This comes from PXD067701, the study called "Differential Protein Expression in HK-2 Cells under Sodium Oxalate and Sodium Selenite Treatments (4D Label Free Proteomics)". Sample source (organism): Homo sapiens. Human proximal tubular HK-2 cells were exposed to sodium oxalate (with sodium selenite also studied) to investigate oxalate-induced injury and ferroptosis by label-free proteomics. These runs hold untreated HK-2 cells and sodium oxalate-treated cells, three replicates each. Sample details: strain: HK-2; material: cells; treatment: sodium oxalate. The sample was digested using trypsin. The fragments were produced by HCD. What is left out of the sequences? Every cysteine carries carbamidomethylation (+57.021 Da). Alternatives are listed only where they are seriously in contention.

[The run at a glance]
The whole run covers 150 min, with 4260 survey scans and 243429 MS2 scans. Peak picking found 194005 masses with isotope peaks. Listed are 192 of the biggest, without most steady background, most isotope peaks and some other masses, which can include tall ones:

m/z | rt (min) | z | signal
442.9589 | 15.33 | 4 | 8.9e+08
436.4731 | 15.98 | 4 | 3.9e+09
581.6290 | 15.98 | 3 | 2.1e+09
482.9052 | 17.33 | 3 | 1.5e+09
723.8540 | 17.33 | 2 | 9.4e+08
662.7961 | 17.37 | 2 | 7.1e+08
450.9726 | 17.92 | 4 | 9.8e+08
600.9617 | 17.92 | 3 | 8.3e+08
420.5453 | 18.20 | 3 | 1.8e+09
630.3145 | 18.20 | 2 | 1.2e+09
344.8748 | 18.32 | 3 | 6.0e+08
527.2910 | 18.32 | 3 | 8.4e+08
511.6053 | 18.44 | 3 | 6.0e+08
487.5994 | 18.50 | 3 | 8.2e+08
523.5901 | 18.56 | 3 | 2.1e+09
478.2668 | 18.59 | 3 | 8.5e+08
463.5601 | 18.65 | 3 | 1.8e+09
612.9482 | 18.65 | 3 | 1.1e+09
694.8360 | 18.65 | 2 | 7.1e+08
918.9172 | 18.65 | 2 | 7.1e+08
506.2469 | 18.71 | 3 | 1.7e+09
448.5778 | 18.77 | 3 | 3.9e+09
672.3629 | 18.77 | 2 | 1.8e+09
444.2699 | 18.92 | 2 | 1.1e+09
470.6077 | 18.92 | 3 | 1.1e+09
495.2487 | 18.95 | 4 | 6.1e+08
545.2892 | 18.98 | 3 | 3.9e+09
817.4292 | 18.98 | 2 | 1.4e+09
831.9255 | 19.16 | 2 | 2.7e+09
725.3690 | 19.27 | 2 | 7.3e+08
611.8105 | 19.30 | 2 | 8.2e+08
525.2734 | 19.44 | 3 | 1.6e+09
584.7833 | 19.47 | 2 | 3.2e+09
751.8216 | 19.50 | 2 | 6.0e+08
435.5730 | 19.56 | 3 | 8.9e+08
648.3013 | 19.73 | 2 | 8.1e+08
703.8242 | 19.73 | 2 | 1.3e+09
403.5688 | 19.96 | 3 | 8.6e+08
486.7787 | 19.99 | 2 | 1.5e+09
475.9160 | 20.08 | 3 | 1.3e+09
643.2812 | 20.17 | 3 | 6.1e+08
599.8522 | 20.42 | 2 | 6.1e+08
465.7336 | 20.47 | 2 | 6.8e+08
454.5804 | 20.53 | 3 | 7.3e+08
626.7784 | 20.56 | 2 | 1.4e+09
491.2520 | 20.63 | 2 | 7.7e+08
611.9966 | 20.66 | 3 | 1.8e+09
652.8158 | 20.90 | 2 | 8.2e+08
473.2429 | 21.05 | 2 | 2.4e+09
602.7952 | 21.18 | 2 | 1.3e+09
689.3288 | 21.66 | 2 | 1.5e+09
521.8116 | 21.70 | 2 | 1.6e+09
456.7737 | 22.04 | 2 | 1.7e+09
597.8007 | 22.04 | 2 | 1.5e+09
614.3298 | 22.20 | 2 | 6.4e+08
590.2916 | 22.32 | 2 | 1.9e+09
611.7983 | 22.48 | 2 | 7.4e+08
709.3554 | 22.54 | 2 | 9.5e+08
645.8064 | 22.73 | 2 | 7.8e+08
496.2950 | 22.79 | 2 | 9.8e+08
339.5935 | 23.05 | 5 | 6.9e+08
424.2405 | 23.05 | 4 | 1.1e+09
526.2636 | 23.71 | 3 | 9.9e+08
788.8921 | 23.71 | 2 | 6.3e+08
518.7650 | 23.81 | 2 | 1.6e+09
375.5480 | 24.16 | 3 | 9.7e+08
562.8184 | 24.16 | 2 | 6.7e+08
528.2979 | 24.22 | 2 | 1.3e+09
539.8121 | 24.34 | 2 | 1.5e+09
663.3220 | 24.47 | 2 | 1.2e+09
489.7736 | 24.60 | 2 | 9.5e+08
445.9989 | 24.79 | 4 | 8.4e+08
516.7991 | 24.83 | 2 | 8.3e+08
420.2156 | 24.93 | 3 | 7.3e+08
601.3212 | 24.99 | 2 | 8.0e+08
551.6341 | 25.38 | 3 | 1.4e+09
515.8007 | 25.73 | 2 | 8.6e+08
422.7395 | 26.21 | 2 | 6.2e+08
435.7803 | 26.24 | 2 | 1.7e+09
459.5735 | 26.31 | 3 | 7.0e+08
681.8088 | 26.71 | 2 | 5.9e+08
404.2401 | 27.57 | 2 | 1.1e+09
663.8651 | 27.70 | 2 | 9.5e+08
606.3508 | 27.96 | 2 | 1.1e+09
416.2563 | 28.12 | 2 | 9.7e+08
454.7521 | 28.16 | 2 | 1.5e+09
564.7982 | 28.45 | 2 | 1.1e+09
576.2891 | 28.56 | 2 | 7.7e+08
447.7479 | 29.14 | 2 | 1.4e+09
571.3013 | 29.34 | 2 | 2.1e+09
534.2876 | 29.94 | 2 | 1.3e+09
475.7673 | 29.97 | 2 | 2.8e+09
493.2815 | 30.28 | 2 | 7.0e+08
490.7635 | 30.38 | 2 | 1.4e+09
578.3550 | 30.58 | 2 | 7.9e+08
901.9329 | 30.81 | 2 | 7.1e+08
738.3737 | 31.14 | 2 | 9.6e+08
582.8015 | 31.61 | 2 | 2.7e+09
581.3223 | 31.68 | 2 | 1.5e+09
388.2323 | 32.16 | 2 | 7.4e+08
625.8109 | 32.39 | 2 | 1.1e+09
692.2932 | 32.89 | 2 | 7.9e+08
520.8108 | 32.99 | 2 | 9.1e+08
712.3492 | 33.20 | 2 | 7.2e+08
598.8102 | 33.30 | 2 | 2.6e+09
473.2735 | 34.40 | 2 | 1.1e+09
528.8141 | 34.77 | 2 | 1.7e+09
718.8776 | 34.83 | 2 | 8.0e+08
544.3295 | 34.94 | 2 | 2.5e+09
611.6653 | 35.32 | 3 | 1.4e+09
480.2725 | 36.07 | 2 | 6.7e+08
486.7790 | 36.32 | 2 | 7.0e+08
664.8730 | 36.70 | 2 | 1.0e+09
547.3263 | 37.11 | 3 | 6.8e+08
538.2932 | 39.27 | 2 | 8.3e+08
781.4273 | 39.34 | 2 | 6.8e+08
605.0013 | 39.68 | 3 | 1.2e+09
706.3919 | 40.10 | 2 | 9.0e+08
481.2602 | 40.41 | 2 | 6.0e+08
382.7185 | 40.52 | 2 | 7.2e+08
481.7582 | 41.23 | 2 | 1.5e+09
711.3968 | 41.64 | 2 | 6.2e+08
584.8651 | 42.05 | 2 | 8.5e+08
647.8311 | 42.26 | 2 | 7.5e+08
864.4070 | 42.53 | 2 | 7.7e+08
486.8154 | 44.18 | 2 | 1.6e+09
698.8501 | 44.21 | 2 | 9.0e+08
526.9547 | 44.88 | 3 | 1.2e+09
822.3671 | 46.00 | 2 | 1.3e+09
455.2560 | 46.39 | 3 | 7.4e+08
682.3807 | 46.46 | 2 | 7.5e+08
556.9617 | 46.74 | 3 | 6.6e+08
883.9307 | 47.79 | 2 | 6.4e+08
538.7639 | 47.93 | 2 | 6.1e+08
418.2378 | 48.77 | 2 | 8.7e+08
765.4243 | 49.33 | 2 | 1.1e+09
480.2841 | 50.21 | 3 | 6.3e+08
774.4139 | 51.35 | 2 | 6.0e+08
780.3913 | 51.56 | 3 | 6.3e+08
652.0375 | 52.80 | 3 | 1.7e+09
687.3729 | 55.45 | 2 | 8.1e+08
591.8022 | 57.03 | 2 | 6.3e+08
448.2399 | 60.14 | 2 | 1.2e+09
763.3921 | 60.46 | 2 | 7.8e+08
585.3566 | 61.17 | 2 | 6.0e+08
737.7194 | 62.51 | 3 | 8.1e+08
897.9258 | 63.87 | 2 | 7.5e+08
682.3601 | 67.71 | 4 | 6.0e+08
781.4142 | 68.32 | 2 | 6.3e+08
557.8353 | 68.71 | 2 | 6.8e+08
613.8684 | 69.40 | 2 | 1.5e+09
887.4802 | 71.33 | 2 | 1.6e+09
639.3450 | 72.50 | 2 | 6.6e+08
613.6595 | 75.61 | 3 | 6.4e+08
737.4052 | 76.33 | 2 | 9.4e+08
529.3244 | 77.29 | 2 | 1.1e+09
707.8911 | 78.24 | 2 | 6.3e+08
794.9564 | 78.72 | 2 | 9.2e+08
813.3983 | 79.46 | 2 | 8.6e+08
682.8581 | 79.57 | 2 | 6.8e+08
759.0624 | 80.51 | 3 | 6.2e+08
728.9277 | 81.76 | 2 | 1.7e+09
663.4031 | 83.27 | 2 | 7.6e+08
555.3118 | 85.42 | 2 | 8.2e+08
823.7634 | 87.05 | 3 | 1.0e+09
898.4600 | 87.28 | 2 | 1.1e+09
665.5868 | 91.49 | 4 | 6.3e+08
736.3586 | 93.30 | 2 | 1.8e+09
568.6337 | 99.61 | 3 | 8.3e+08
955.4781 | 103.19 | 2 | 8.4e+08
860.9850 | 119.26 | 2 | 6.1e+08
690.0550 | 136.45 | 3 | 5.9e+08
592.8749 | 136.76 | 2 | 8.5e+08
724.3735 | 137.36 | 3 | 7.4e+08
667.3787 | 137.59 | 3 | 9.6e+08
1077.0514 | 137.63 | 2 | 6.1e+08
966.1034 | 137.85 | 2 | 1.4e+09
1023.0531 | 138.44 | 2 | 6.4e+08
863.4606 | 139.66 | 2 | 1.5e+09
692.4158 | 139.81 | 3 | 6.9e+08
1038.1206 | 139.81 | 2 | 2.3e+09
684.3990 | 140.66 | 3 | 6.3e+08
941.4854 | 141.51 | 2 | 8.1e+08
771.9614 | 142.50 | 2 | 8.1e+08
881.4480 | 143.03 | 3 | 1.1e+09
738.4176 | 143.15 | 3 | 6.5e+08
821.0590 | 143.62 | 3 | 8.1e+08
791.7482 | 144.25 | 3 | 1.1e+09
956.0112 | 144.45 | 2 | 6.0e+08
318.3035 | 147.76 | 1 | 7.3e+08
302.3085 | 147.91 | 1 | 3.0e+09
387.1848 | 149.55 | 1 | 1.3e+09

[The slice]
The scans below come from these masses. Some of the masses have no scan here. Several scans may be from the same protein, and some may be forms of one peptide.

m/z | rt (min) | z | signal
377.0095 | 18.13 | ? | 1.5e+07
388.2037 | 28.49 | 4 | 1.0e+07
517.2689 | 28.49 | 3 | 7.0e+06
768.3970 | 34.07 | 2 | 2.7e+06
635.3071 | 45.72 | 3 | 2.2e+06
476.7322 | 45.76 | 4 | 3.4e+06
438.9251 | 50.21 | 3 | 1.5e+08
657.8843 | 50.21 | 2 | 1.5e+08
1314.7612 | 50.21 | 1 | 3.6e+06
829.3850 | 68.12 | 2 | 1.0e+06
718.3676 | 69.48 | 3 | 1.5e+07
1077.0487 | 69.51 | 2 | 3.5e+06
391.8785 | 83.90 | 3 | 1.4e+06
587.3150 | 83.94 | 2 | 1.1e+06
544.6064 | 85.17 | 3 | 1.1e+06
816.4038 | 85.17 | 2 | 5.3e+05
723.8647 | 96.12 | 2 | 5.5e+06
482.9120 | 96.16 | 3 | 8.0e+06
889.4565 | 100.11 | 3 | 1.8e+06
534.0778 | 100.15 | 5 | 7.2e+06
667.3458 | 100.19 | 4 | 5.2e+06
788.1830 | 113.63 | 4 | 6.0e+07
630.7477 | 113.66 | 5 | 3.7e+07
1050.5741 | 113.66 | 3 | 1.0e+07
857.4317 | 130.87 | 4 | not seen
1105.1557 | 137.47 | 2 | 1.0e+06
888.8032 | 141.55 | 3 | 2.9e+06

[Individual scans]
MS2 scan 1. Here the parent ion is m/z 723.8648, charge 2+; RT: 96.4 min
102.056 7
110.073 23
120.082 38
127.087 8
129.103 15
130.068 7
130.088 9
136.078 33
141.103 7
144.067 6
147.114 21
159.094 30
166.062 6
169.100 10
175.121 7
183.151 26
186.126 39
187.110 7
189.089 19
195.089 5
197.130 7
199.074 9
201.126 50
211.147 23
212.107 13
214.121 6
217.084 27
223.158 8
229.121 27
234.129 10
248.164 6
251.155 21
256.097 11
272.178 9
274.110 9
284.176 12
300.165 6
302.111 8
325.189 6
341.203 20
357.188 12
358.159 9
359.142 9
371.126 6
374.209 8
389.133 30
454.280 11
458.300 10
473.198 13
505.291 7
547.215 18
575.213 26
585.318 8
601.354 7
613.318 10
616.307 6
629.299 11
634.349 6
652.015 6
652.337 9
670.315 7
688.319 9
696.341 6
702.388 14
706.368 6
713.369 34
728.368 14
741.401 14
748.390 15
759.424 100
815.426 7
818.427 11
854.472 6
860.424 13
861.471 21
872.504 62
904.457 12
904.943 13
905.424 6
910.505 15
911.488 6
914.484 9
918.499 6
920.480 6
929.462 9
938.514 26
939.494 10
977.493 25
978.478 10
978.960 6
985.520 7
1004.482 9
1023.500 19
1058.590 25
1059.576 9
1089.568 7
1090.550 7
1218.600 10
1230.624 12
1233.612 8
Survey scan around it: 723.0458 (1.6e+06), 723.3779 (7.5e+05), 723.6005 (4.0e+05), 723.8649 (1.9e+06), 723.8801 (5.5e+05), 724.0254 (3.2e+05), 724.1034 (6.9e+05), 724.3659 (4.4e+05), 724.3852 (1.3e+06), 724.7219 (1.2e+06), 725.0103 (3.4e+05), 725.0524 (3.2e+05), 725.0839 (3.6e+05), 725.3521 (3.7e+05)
Peak annotations: 147.11 is y1; 284.18 is y2; 454.28 is y4; 601.35 is y5; 702.39 is y6; 759.42 is y7; 872.50 is y8; 1058.59 is y9; 1230.62 is y11; 217.08 is b2; 274.11 is b3; 389.13 is b4; 575.21 is b5; 129.10 is y1-H2O; 130.09 is y1-NH3; 741.40 is y7-H2O; 199.07 is b2-H2O; 256.10 is b3-H2O; 371.13 is b4-H2O; 189.09 is a2; 110.07 is imm H; 120.08 is imm F; 159.09 is imm W
Candidate sequences:
#1 DTGDWIGTFLGHK	secure
Source protein: Serine-threonine kinase receptor-associated protein (STRAP, Q9Y3F4)

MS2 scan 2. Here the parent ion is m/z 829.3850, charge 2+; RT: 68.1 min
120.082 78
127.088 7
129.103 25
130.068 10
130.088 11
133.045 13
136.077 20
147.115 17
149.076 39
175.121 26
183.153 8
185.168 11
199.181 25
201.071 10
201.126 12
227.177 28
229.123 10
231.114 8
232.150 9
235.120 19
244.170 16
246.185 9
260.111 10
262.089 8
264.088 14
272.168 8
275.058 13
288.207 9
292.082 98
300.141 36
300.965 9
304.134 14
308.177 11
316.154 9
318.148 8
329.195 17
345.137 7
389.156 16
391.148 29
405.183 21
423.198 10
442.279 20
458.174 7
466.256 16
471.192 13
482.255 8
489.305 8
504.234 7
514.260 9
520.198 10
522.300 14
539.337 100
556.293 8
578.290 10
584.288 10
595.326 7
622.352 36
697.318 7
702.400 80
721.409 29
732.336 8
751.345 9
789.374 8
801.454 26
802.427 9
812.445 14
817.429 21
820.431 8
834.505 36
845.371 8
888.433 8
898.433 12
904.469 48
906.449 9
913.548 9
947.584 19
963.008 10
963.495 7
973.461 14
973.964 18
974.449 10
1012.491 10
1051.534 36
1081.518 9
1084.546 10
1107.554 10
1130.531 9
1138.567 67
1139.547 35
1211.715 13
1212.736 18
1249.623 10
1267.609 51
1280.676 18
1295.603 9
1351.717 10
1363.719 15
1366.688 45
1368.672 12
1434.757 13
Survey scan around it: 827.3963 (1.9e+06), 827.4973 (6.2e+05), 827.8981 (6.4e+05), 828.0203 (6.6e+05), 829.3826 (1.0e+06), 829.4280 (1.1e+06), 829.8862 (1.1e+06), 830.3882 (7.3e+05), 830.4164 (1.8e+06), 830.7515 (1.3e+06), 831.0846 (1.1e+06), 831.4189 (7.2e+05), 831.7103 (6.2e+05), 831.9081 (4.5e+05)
Peak annotations: 175.12 is y1; 442.28 is y4; 539.34 is y5; 702.40 is y6; 817.43 is y7; 904.47 is y8; 1051.53 is y9; 1138.57 is y10; 1267.61 is y11; 1366.69 is y12; 292.08 is b2; 391.15 is b3; 520.20 is b4; 264.09 is a2; 201.13 is internal VE-CO; 229.12 is internal VE; 260.11 is internal CV; 316.15 is internal VES; 389.16 is internal CVE; 120.08 is imm F; 133.05 is imm C(cam); 136.08 is imm Y
Candidate sequences:
#1 MCVESFSDYPPLGR	secure
Source protein: Elongation factor 1-alpha 1 (EEF1A1, P68104) (or a close relative)

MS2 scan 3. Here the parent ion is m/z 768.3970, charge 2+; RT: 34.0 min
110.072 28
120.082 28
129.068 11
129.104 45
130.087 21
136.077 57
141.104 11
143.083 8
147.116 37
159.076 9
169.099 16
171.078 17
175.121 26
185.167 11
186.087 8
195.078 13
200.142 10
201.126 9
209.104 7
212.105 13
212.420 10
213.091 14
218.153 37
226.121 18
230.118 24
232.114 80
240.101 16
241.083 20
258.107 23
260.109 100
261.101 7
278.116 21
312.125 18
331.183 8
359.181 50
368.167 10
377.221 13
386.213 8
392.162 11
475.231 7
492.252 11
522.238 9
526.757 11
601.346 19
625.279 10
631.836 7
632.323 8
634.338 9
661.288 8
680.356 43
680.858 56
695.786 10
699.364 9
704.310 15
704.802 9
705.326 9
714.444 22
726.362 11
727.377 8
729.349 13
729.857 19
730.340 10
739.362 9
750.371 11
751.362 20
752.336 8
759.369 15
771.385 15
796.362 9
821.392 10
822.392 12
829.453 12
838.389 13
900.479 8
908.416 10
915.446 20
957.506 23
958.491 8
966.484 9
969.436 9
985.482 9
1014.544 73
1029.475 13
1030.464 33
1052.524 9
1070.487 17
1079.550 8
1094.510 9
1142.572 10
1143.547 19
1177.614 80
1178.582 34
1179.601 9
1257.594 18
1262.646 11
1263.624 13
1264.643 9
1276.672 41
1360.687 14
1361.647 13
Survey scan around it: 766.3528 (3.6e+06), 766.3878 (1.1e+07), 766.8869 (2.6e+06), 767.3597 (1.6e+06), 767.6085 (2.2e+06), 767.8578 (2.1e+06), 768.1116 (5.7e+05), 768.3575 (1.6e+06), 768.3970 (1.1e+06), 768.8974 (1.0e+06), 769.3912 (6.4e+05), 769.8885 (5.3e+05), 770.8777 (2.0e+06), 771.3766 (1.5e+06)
Peak annotations: 175.12 is y1; 601.35 is y5; 714.44 is y6; 829.45 is y7; 900.48 is y8; 957.51 is y9; 1014.54 is y10; 1177.61 is y11; 1276.67 is y12; 260.11 is b2; 359.18 is b3; 522.24 is b4; 1361.65 is b13; 232.11 is a2; 331.18 is a3; 759.37 is parent-H2O++; 186.09 is internal GGA; 278.12 is internal YGG; 136.08 is imm Y
Candidate sequences:
#1 CVVYGGADIGQQIR	secure
Source protein: ATP-dependent RNA helicase DDX3X (DDX3X, O00571) (or a close relative)

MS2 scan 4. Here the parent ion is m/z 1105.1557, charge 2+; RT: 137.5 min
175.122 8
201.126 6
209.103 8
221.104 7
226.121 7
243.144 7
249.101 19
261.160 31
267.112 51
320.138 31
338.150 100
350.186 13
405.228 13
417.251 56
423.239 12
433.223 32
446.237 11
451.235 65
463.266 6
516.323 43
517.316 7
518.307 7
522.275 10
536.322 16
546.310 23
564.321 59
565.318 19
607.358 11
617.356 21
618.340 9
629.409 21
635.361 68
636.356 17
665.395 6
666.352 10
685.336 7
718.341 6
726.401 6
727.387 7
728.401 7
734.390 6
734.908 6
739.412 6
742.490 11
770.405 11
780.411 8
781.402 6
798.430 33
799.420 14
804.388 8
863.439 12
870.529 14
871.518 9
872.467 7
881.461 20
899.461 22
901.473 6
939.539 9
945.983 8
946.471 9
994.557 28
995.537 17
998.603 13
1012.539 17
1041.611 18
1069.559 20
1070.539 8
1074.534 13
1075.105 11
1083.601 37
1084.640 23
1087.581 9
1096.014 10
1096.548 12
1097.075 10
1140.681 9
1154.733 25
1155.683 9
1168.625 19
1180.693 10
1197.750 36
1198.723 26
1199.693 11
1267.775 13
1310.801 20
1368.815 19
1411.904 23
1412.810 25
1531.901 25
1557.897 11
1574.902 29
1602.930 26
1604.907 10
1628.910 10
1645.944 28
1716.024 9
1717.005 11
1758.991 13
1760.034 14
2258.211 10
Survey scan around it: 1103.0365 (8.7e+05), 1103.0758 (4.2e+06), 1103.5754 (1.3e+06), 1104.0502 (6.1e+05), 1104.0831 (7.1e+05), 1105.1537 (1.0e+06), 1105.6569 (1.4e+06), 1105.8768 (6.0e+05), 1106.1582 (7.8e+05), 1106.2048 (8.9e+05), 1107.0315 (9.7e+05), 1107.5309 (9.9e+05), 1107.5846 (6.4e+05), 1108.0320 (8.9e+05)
Peak annotations: 261.16 is y2; 417.25 is y4; 516.32 is y5; 629.41 is y6; 742.49 is y7; 870.53 is y8; 1197.75 is y11; 1310.80 is y12; 1411.90 is y13; 1574.90 is y14; 1645.94 is y15; 267.11 is b2; 338.15 is b3; 451.24 is b4; 564.32 is b5; 635.36 is b6; 798.43 is b7; 899.46 is b8; 1012.54 is b9; 1069.56 is b10; 1168.63 is b11; 734.39 is b13++; 1180.69 is y11-NH3; 1557.90 is y14-NH3; 1628.91 is y15-NH3; 871.52 is y16-NH3++; 249.10 is b2-H2O; 320.14 is b3-H2O; 433.22 is b4-H2O; 546.31 is b5-H2O; 617.36 is b6-H2O; 780.41 is b7-H2O; 881.46 is b8-H2O; 994.56 is b9-H2O; 423.24 is a4; 536.32 is a5
Candidate sequences:
#1 EHALLAYTLGVK(carb)QLIVGVNK	probable
Source protein: Elongation factor 1-alpha 1 (EEF1A1, P68104) (or a close relative)

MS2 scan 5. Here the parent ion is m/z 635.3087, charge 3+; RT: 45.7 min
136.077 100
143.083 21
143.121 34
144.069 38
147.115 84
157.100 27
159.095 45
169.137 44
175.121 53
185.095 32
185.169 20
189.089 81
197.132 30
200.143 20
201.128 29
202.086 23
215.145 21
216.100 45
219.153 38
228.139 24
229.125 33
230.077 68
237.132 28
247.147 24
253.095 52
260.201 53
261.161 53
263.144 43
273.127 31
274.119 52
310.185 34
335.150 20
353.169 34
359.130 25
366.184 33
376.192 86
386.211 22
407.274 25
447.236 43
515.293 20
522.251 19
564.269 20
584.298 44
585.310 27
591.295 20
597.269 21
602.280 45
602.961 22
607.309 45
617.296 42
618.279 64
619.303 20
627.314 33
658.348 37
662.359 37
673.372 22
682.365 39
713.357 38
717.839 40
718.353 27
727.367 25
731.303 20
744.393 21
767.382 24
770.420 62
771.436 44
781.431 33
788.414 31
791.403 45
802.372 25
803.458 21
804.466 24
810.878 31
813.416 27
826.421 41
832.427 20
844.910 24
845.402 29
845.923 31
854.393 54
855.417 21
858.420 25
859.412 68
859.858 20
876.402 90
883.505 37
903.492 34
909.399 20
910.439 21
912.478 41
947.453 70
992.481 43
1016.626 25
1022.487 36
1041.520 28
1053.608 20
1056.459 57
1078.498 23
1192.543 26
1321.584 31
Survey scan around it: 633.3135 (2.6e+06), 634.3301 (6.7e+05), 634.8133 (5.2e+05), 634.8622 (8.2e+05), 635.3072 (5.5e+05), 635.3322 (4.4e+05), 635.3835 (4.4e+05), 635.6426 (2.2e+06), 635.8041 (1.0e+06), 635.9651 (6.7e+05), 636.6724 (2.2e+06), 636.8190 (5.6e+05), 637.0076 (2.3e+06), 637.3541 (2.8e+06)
Peak annotations: 147.12 is y1; 310.19 is y2; 447.24 is y3; 584.30 is y4; 947.45 is y7; 1078.50 is y8; 1192.54 is y9; 1321.58 is y10; 717.84 is y11++; 810.88 is y12++; 854.39 is y13++; 602.28 is y14+++; 197.13 is b2; 826.42 is b7; 802.37 is y12-NH3++; 169.14 is a2; 136.08 is imm Y; 159.10 is imm W
Candidate sequences:
#1 VPSWLENMAYEHHYK	secure
Source protein: ATP-dependent RNA helicase DDX3X (DDX3X, O00571) (or a close relative)

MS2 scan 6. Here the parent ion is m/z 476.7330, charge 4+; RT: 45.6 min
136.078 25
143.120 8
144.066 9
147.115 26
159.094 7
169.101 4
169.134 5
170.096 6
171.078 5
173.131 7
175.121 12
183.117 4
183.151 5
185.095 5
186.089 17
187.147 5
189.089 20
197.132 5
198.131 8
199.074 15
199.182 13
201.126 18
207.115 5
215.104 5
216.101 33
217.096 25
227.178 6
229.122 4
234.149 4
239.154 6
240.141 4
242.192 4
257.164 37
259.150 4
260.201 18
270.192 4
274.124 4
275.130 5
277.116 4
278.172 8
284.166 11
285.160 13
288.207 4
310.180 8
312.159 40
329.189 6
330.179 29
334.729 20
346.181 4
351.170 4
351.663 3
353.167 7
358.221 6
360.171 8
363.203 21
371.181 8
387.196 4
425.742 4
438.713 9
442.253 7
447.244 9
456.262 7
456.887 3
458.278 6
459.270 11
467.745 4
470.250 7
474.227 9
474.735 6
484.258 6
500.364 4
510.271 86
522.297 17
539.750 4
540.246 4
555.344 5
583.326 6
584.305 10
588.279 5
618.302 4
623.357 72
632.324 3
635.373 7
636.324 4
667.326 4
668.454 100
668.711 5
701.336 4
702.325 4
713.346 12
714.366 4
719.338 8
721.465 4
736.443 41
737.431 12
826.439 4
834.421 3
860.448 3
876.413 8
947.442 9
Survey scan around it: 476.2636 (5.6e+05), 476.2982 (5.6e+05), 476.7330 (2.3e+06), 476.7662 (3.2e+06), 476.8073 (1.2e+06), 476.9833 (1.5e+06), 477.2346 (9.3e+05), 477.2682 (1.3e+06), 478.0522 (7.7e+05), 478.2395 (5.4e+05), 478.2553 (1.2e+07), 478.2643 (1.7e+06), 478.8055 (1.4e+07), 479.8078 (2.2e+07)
Same neutral mass as scan 5, at another charge and at about the same time. The peaks in common include that scan's b2, y1, y2, y3, y4 and y7.
Peak annotations: 147.12 is y1; 310.18 is y2; 447.24 is y3; 584.31 is y4; 713.35 is y5; 876.41 is y6; 438.71 is y6++; 947.44 is y7; 474.23 is y7++; 539.75 is y8++; 360.17 is y8+++; 197.13 is b2; 284.17 is b3; 470.25 is b4; 583.33 is b5; 169.13 is a2; 442.25 is a4; 136.08 is imm Y; 159.09 is imm W
Candidate sequences:
#1 VPSWLENMAYEHHYK	probable
Source protein: ATP-dependent RNA helicase DDX3X (DDX3X, O00571) (or a close relative)

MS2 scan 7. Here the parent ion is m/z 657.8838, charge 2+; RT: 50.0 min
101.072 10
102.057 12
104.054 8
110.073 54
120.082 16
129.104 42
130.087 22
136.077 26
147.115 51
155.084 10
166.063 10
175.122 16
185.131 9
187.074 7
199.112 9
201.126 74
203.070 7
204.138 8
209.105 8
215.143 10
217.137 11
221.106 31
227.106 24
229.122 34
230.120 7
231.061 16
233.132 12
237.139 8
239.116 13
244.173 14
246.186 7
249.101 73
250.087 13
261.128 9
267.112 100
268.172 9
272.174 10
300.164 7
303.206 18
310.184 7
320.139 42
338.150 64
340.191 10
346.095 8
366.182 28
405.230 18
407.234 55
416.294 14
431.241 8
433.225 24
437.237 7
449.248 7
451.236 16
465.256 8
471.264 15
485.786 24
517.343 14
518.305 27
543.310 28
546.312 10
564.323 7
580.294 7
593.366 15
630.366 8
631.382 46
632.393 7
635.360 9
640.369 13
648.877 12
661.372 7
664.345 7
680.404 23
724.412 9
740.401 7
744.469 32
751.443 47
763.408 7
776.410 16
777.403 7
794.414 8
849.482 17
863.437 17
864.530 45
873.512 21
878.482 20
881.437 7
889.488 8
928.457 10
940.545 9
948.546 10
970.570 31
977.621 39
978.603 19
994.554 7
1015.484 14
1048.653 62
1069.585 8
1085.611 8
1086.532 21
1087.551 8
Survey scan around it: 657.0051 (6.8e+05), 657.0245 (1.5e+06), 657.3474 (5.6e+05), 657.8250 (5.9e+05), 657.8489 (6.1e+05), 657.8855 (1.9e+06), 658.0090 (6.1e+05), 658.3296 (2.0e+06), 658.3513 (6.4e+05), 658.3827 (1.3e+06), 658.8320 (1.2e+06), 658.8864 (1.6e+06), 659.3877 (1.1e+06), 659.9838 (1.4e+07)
Compared with scan 4, this peptide measures about 894.54 Da lighter. Recurring here: scan 4's b2, b3, b4, b5 and b6. Moved by the same mass: that scan's y11 to 303.21 (y3 here).
Peak annotations: 147.12 is y1; 246.19 is y2; 303.21 is y3; 416.29 is y4; 517.34 is y5; 680.40 is y6; 751.44 is y7; 864.53 is y8; 977.62 is y9; 1048.65 is y10; 593.37 is y11++; 267.11 is b2; 338.15 is b3; 451.24 is b4; 564.32 is b5; 635.36 is b6; 1069.59 is b10; 129.10 is y1-H2O; 130.09 is y1-NH3; 249.10 is b2-H2O; 320.14 is b3-H2O; 433.23 is b4-H2O; 546.31 is b5-H2O; 994.55 is b9-H2O; 102.06 is a1; 239.12 is a2; 648.88 is parent-H2O++; 185.13 is internal AL; 209.11 is internal HA; 215.14 is internal TL; 449.25 is internal LAYT; 110.07 is imm H; 136.08 is imm Y
Candidate sequences:
#1 EHALLAYTLGVK	secure
Source protein: Elongation factor 1-alpha 1 (EEF1A1, P68104) (or a close relative)

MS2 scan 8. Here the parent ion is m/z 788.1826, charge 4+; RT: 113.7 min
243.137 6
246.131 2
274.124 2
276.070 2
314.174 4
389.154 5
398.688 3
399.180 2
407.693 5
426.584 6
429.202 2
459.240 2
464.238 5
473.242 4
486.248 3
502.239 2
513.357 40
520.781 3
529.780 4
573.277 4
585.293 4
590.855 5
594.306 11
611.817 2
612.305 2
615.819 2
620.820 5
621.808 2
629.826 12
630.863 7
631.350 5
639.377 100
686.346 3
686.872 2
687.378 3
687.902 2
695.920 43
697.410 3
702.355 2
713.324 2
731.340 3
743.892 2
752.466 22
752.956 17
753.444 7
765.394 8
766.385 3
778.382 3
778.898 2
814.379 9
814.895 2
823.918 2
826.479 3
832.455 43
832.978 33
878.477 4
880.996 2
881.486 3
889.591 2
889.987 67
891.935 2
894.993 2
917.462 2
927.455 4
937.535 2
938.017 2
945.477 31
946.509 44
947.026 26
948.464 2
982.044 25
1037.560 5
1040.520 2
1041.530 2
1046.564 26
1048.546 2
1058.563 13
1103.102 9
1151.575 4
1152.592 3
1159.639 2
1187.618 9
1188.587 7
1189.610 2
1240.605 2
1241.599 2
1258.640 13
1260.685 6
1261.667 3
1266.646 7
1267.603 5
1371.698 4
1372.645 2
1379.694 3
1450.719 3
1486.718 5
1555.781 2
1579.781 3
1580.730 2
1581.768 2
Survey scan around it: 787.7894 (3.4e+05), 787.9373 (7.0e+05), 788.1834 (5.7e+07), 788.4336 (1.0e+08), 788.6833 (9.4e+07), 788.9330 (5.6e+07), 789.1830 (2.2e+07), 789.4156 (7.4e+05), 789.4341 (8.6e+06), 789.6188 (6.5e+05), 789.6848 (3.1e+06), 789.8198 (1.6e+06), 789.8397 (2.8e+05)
Peak annotations: 513.36 is y4; 826.48 is y7; 590.86 is y10++; 639.38 is y11++; 426.58 is y11+++; 695.92 is y12++; 752.47 is y13++; 832.46 is y14++; 889.99 is y15++; 946.51 is y16++; 631.35 is y16+++; 982.04 is y17++; 1046.56 is y18++; 1103.10 is y19++; 1159.64 is y20++; 1260.69 is y22++; 731.34 is b8; 945.48 is b10; 473.24 is b10++; 1058.56 is b11; 529.78 is b11++; 594.31 is b12++; 1258.64 is b13; 629.83 is b13++; 1371.70 is b14; 686.35 is b14++; 1486.72 is b15; 1261.67 is b24++; 630.86 is y11-NH3++; 881.49 is y15-NH3++; 937.54 is y16-H2O++; 938.02 is y16-NH3++; 1037.56 is y18-H2O++; 713.32 is b8-H2O; 814.38 is b9-H2O; 407.69 is b9-H2O++; 927.46 is b10-H2O; 464.24 is b10-H2O++; 1040.52 is b11-H2O; 1041.53 is b11-NH3; 520.78 is b11-H2O++; 585.29 is b12-H2O++; 1240.61 is b13-H2O; 1241.60 is b13-NH3; 620.82 is b13-H2O++; 814.90 is b16-H2O++; 243.14 is internal LE; 274.12 is internal CI; 314.17 is internal LEA; 389.15 is internal LDC; 429.20 is internal EALD; 502.24 is internal LDCI
Candidate sequences:
#1 KDGNASGTTLLEALDCILPPTRPTDKPLR	secure
Source protein: Elongation factor 1-alpha 1 (EEF1A1, P68104) (or a close relative)

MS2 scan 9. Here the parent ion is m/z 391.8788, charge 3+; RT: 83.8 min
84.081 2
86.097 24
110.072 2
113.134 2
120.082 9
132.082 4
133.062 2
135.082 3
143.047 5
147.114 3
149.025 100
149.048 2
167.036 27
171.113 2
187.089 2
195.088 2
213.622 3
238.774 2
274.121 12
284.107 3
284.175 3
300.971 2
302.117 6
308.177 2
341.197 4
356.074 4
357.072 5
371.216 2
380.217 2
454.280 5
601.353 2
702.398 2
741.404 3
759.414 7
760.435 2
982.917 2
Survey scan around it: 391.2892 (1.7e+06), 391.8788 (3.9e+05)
Compared with scan 1, this peptide measures about 273.10 Da lighter. Shared peaks include scan 1's y1, y2, y4, y5, y6 and y7. Shifted by that mass: that scan's b5 to 302.12 (b2 here).
Peak annotations: 147.11 is y1; 284.18 is y2; 341.20 is y3; 454.28 is y4; 601.35 is y5; 702.40 is y6; 759.41 is y7; 380.22 is y7++; 302.12 is b2; 741.40 is y7-H2O; 371.22 is y7-H2O++; 284.11 is b2-H2O; 274.12 is a2; 308.18 is internal LGH; 84.08 is imm K-NH3; 86.10 is imm L/I; 110.07 is imm H; 120.08 is imm F
Candidate sequences:
#1 DWIGTFLGHK	secure
Source protein: Serine-threonine kinase receptor-associated protein (STRAP, Q9Y3F4)

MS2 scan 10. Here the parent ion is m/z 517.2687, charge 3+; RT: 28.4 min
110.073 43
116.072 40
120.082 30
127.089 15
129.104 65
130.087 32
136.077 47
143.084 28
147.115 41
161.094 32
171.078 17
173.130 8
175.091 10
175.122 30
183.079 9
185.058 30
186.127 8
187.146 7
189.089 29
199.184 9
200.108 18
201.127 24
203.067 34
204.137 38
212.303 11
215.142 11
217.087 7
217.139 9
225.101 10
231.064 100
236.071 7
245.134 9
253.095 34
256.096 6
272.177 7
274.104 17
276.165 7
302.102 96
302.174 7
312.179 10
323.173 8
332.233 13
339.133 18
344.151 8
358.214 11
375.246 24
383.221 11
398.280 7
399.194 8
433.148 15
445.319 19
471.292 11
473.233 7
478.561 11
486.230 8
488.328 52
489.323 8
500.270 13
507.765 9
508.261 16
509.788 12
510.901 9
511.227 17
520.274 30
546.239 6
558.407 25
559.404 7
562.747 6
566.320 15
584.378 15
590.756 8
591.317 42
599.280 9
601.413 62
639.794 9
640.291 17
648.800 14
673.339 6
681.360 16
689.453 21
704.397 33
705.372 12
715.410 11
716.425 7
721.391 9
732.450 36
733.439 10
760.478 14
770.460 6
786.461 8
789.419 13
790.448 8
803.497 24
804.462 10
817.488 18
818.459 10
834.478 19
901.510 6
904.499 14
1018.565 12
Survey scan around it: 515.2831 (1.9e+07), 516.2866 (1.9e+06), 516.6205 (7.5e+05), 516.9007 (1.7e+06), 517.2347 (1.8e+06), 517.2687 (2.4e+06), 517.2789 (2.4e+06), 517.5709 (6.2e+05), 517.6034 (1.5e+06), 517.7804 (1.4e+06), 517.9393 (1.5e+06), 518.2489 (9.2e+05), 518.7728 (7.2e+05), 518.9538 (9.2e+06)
Peak annotations: 175.12 is y1; 312.18 is y2; 383.22 is y3; 520.27 is y4; 591.32 is y5; 704.40 is y6; 817.49 is y7; 904.50 is y8; 1018.57 is y9; 509.79 is y9++; 566.32 is y10++; 681.36 is y12++; 189.09 is b2; 171.08 is b2-H2O; 161.09 is a2; 110.07 is imm H
Candidate sequences:
#1 STDDLNSLIAHAHR	secure
Source protein: MICOS complex subunit MIC60 (IMMT, Q16891)

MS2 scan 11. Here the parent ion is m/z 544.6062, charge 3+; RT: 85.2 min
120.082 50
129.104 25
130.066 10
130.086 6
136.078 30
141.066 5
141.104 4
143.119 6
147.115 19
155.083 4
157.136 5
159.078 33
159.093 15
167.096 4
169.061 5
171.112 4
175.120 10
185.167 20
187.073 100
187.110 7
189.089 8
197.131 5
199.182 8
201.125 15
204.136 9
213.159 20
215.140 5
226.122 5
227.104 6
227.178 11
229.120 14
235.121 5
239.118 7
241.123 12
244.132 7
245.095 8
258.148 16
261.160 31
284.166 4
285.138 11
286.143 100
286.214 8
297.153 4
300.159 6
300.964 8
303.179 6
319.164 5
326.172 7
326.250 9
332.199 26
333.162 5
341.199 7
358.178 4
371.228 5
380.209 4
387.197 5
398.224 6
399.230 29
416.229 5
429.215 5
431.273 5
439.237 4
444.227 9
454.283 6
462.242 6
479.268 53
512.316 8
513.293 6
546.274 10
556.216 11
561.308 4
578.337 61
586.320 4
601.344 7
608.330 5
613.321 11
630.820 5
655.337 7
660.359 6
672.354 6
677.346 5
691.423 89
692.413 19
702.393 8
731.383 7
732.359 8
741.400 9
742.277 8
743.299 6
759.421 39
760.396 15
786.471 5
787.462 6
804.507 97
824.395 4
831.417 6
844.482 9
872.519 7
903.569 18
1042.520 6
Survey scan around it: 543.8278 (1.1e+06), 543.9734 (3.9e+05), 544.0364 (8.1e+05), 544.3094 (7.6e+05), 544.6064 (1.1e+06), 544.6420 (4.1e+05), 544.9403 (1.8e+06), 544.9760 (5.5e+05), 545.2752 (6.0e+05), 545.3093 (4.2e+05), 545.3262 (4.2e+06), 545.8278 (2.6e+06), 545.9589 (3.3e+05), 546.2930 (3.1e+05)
Relative to scan 1, the neutral mass is about 185.08 Da heavier. Shared peaks include scan 1's y1, y4, y5, y6 and y7.
Peak annotations: 147.12 is y1; 284.17 is y2; 341.20 is y3; 454.28 is y4; 601.34 is y5; 702.39 is y6; 759.42 is y7; 380.21 is y7++; 129.10 is y1-H2O; 130.09 is y1-NH3; 741.40 is y7-H2O; 169.06 is b2-NH3; 742.28 is b7-H2O; 120.08 is imm F; 159.09 is imm W
Candidate sequences:
#1 QGDTGDWIGTFLGHK	probable
Source protein: Serine-threonine kinase receptor-associated protein (STRAP, Q9Y3F4)

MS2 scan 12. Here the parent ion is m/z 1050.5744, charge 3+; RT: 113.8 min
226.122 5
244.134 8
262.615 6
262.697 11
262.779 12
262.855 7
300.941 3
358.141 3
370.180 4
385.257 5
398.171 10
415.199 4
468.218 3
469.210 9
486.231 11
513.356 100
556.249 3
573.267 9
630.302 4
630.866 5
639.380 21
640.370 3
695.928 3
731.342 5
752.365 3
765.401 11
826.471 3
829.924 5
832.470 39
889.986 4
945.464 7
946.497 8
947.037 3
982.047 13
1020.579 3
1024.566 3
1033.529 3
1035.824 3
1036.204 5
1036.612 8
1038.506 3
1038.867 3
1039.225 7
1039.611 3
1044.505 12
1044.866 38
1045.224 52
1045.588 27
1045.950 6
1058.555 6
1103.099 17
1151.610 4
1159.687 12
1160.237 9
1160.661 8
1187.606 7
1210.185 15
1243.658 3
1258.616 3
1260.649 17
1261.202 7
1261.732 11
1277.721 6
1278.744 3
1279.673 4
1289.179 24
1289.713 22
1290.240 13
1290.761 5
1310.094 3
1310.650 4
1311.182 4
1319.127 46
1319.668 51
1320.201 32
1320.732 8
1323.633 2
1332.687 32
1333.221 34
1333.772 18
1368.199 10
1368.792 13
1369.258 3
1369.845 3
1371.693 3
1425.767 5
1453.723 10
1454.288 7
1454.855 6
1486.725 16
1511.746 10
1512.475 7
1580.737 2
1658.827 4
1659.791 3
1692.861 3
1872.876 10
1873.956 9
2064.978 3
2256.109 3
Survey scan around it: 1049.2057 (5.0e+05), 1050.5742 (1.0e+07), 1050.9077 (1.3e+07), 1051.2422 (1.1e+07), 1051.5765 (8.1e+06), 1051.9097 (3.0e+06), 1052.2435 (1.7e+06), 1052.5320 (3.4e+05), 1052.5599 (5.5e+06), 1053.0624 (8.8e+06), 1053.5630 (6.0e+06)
The same neutral mass as scan 8, in a different charge state and at about the same time. Shared peaks include that scan's b15, y4, y7, y11++, y14++, y15++, y17++ and y19++.
Peak annotations: 385.26 is y3; 513.36 is y4; 826.47 is y7; 1277.72 is y11; 639.38 is y11++; 832.47 is y14++; 889.99 is y15++; 982.05 is y17++; 1103.10 is y19++; 1210.19 is y21++; 244.13 is b2; 415.20 is b4; 486.23 is b5; 573.27 is b6; 731.34 is b8; 945.46 is b10; 1058.56 is b11; 1187.61 is b12; 1258.62 is b13; 1371.69 is b14; 1486.73 is b15; 630.87 is y11-NH3++; 226.12 is b2-H2O; 398.17 is b4-NH3; 468.22 is b5-H2O; 469.21 is b5-NH3; 1310.65 is b25-NH3++; 1044.87 is parent-NH3+++
Candidate sequences:
#1 KDGNASGTTLLEALDCILPPTRPTDKPLR	secure
Source protein: Elongation factor 1-alpha 1 (EEF1A1, P68104) (or a close relative)

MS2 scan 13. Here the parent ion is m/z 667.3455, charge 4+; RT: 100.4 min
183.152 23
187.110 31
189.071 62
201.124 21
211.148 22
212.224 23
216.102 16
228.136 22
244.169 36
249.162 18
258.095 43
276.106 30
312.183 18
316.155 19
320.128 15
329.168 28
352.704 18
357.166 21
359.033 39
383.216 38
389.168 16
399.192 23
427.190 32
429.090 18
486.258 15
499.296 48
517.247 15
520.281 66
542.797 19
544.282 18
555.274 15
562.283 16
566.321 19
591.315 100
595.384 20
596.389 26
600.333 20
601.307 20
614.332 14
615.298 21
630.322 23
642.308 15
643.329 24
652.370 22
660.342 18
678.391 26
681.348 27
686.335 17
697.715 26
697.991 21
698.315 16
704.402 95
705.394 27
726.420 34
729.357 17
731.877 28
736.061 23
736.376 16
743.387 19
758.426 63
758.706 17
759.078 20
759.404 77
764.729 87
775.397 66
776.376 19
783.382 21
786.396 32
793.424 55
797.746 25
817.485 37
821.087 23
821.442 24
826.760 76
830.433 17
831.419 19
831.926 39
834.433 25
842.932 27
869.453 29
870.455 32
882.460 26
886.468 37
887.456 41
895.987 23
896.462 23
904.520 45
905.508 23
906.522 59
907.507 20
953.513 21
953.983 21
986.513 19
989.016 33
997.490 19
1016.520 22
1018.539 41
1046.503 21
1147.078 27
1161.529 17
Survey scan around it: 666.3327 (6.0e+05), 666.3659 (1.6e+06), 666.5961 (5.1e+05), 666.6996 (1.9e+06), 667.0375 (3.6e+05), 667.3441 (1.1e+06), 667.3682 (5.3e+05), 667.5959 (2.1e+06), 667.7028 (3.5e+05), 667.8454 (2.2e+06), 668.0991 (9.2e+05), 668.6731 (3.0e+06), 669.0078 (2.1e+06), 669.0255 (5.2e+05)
Relative to scan 10, this peptide measures about 1116.57 Da heavier. Shared peaks include scan 10's y3, y4, y5, y6, y7, y8, y10++ and y12++.
Peak annotations: 312.18 is y2; 383.22 is y3; 520.28 is y4; 591.32 is y5; 704.40 is y6; 352.70 is y6++; 817.49 is y7; 904.52 is y8; 1018.54 is y9; 566.32 is y10++; 681.35 is y12++; 731.88 is y13++; 775.40 is y14++; 831.93 is y15++; 895.99 is y16++; 953.51 is y17++; 989.02 is y18++; 764.73 is y21+++; 797.75 is y22+++; 826.76 is y23+++; 870.46 is y24+++; 189.07 is b2; 276.11 is b3; 831.42 is b24+++; 887.46 is y16-NH3++; 258.10 is b3-H2O; 357.17 is b4-H2O; 316.16 is internal SDL; 389.17 is internal SVSD
Candidate sequences:
#1 GMSVSDLADKLSTDDLNSLIAHAHR	secure
Source protein: MICOS complex subunit MIC60 (IMMT, Q16891)

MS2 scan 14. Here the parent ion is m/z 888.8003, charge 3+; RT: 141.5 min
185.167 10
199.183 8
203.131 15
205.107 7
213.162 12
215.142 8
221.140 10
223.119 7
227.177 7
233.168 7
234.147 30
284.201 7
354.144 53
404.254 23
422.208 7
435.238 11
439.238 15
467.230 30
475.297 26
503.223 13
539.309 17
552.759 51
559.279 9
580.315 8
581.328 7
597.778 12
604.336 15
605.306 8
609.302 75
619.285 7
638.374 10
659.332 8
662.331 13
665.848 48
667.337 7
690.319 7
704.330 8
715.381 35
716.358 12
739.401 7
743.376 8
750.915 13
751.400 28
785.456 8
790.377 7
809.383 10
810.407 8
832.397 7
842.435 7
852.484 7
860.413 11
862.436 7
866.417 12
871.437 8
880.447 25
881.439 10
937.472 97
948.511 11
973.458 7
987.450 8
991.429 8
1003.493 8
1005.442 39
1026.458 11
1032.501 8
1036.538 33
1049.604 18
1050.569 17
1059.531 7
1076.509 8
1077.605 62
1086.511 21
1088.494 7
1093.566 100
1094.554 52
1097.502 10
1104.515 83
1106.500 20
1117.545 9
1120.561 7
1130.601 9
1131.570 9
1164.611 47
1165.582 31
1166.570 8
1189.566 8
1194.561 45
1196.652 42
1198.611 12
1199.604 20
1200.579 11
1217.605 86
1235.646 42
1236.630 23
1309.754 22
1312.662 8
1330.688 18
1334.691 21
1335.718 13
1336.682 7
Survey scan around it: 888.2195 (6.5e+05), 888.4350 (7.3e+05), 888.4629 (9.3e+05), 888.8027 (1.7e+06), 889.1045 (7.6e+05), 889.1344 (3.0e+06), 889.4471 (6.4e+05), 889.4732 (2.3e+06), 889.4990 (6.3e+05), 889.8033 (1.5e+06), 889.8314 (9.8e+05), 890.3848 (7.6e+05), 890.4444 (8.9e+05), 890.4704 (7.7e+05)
Peak annotations: 234.15 is y2; 404.25 is y4; 475.30 is y5; 604.34 is y6; 751.40 is y7; 880.45 is y8; 937.47 is y9; 1036.54 is y10; 1093.57 is y11; 1164.61 is y12; 1235.65 is y13; 1334.69 is y14; 215.14 is b2; 659.33 is b7; 1005.44 is b10; 1104.52 is b11; 1217.61 is b12; 1330.69 is b13; 862.44 is y8-H2O; 1076.51 is y11-NH3; 609.30 is y13-H2O++; 715.38 is y15-H2O++; 1094.55 is y22-NH3++; 987.45 is b10-H2O; 1086.51 is b11-H2O; 1199.60 is b12-H2O; 1200.58 is b12-NH3; 1312.66 is b13-H2O; 185.17 is internal VL-CO; 199.18 is internal LI-CO; 213.16 is internal VL; 227.18 is internal LI; 284.20 is internal AVL
Candidate sequences:
#1 ITGTSQADCAVLIVAAGVGEFEAGISK	secure
Source protein: Elongation factor 1-alpha 1 (EEF1A1, P68104) (or a close relative)

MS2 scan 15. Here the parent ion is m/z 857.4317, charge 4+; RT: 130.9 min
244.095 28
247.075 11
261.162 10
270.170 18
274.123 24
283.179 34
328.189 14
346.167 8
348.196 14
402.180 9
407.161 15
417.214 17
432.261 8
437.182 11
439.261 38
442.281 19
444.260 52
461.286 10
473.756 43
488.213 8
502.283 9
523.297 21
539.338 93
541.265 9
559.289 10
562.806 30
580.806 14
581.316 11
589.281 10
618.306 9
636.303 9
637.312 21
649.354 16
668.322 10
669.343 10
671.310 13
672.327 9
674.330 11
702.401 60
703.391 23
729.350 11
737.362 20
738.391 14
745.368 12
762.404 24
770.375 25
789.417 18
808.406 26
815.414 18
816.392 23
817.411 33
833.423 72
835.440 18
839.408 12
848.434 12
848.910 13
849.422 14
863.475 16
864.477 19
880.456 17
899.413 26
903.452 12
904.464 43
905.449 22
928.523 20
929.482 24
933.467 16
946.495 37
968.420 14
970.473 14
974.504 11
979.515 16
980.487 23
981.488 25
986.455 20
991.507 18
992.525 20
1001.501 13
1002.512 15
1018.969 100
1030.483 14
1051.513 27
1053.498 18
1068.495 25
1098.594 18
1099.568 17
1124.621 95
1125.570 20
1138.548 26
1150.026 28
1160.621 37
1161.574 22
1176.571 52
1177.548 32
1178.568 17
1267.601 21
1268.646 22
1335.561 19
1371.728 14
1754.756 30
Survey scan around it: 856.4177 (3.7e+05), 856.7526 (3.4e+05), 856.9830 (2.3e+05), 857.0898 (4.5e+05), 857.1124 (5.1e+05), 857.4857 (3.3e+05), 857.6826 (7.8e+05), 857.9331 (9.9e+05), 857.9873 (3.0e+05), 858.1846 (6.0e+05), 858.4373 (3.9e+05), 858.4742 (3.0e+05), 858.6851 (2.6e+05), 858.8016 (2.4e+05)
Peak annotations: 442.28 is y4; 539.34 is y5; 270.17 is y5++; 702.40 is y6; 817.41 is y7; 904.46 is y8; 1051.51 is y9; 1138.55 is y10; 1267.60 is y11; 1754.76 is y15; 970.47 is y17++; 1018.97 is y18++; 432.26 is b3; 833.42 is b8; 417.21 is b8++; 946.50 is b9; 473.76 is b9++; 523.30 is b10++; 1160.62 is b11; 580.81 is b11++; 559.29 is b5-NH3; 674.33 is b6-NH3; 745.37 is b7-NH3; 815.41 is b8-H2O; 816.39 is b8-NH3; 929.48 is b9-NH3; 637.31 is b12-H2O++; 244.10 is internal GDA; 283.18 is internal PGK; 328.19 is internal IVD
Candidate sequences:
#1 (carb)-FLKSGDAAIVDMVPGKPMCVESFSDYPPLGR	uncertain
#2 FLK(carb)SGDAAIVDMVPGKPMCVESFSDYPPLGR	uncertain
The peaks do not settle the modification site.
Source protein: Elongation factor 1-alpha 1 (EEF1A1, P68104) (or a close relative), if the peptide is right

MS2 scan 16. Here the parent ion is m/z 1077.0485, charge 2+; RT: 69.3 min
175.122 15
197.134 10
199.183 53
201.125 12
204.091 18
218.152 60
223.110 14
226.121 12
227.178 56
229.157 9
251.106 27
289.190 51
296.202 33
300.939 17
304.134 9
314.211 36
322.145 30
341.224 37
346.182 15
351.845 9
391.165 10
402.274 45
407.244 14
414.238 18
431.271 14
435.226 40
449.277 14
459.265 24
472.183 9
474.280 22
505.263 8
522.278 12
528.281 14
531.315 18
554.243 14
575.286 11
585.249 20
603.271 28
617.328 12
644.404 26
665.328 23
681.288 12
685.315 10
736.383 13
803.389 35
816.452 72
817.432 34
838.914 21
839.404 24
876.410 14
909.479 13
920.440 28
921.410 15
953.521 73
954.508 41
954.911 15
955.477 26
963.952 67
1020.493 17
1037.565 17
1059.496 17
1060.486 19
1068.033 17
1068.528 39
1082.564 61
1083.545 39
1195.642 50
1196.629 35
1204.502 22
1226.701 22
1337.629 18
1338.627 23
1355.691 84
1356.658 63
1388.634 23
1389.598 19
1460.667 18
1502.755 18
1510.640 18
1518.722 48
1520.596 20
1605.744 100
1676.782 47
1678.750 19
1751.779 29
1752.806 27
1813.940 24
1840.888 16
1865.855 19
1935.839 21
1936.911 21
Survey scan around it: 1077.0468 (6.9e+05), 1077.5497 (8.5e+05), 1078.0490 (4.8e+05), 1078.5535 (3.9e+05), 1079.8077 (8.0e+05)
Peak annotations: 218.15 is y2; 289.19 is y3; 402.27 is y4; 531.32 is y5; 644.40 is y6; 816.45 is y8; 953.52 is y9; 1082.56 is y10; 1195.64 is y11; 1355.69 is y12; 1518.72 is y13; 1605.74 is y14; 803.39 is y14++; 1676.78 is y15; 838.91 is y15++; 920.44 is y16++; 963.95 is y17++; 1020.49 is y18++; 227.18 is b2; 314.21 is b3; 1337.63 is b11; 1751.78 is b15; 876.41 is b15++; 201.13 is y2-NH3; 1338.63 is y12-NH3; 296.20 is b3-H2O; 459.27 is b4-H2O; 617.33 is b6-H2O; 199.18 is a2; 1068.03 is parent-H2O++; 1068.53 is parent-NH3++; 223.11 is internal SY-CO; 251.11 is internal SY; 304.13 is internal SYA-H2O; 322.15 is internal SYA; 435.23 is internal LSYA
Candidate sequences:
#1 LLSYASYCIEHGDLELAAK	secure
Source protein: MICOS complex subunit MIC60 (IMMT, Q16891)

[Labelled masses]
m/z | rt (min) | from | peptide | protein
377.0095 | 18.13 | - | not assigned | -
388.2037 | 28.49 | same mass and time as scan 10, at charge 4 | STDDLNSLIAHAHR | IMMT
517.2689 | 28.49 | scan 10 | STDDLNSLIAHAHR | IMMT
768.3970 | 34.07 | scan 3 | CVVYGGADIGQQIR | DDX3X (or a close relative)
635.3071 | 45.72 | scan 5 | VPSWLENMAYEHHYK | DDX3X (or a close relative)
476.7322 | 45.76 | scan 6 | VPSWLENMAYEHHYK | DDX3X (or a close relative)
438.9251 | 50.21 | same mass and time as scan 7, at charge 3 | EHALLAYTLGVK | EEF1A1 (or a close relative)
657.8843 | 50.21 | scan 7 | EHALLAYTLGVK | EEF1A1 (or a close relative)
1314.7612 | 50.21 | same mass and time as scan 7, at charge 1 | EHALLAYTLGVK | EEF1A1 (or a close relative)
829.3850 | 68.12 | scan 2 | MCVESFSDYPPLGR | EEF1A1 (or a close relative)
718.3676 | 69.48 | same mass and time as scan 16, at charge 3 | LLSYASYCIEHGDLELAAK | IMMT
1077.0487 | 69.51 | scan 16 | LLSYASYCIEHGDLELAAK | IMMT
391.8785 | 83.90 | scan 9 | DWIGTFLGHK | STRAP
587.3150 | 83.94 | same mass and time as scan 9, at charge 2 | DWIGTFLGHK | STRAP
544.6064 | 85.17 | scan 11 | QGDTGDWIGTFLGHK | STRAP
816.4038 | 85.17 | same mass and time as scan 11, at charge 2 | QGDTGDWIGTFLGHK | STRAP
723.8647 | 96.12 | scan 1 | DTGDWIGTFLGHK | STRAP
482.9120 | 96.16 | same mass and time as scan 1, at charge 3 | DTGDWIGTFLGHK | STRAP
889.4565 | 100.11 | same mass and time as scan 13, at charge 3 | GMSVSDLADKLSTDDLNSLIAHAHR | IMMT
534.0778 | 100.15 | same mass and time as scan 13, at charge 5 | GMSVSDLADKLSTDDLNSLIAHAHR | IMMT
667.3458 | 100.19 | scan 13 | GMSVSDLADKLSTDDLNSLIAHAHR | IMMT
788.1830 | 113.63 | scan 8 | KDGNASGTTLLEALDCILPPTRPTDKPLR | EEF1A1 (or a close relative)
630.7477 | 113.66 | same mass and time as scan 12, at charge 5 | KDGNASGTTLLEALDCILPPTRPTDKPLR | EEF1A1 (or a close relative)
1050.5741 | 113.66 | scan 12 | KDGNASGTTLLEALDCILPPTRPTDKPLR | EEF1A1 (or a close relative)
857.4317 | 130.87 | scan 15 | (carb)-FLKSGDAAIVDMVPGKPMCVESFSDYPPLGR (only a guess) | EEF1A1 (or a close relative), if the peptide is right
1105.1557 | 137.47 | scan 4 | EHALLAYTLGVK(carb)QLIVGVNK | EEF1A1 (or a close relative)
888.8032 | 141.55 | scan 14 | ITGTSQADCAVLIVAAGVGEFEAGISK | EEF1A1 (or a close relative)

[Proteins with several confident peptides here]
- Scans 1, 9 and 11: 3 peptides of Serine-threonine kinase receptor-associated protein (STRAP, Q9Y3F4). These scans cover residues 45-59 of its 350 residues.
- Scans 2, 4, 7, 8, 12 and 14: 5 peptides of Elongation factor 1-alpha 1 (EEF1A1, P68104). These scans cover residues 103-129, 135-154, 219-247 and 410-423 of its 462 residues. Each could also come from a close relative. Scan 15 may belong here too.
- Scans 3, 5 and 6: 2 peptides of ATP-dependent RNA helicase DDX3X (DDX3X, O00571). These scans cover residues 298-311 and 567-581 of its 662 residues. Each could also come from a close relative.
- Scans 10, 13 and 16: 3 peptides of MICOS complex subunit MIC60 (IMMT, Q16891). These scans cover residues 386-410 and 690-708 of its 758 residues.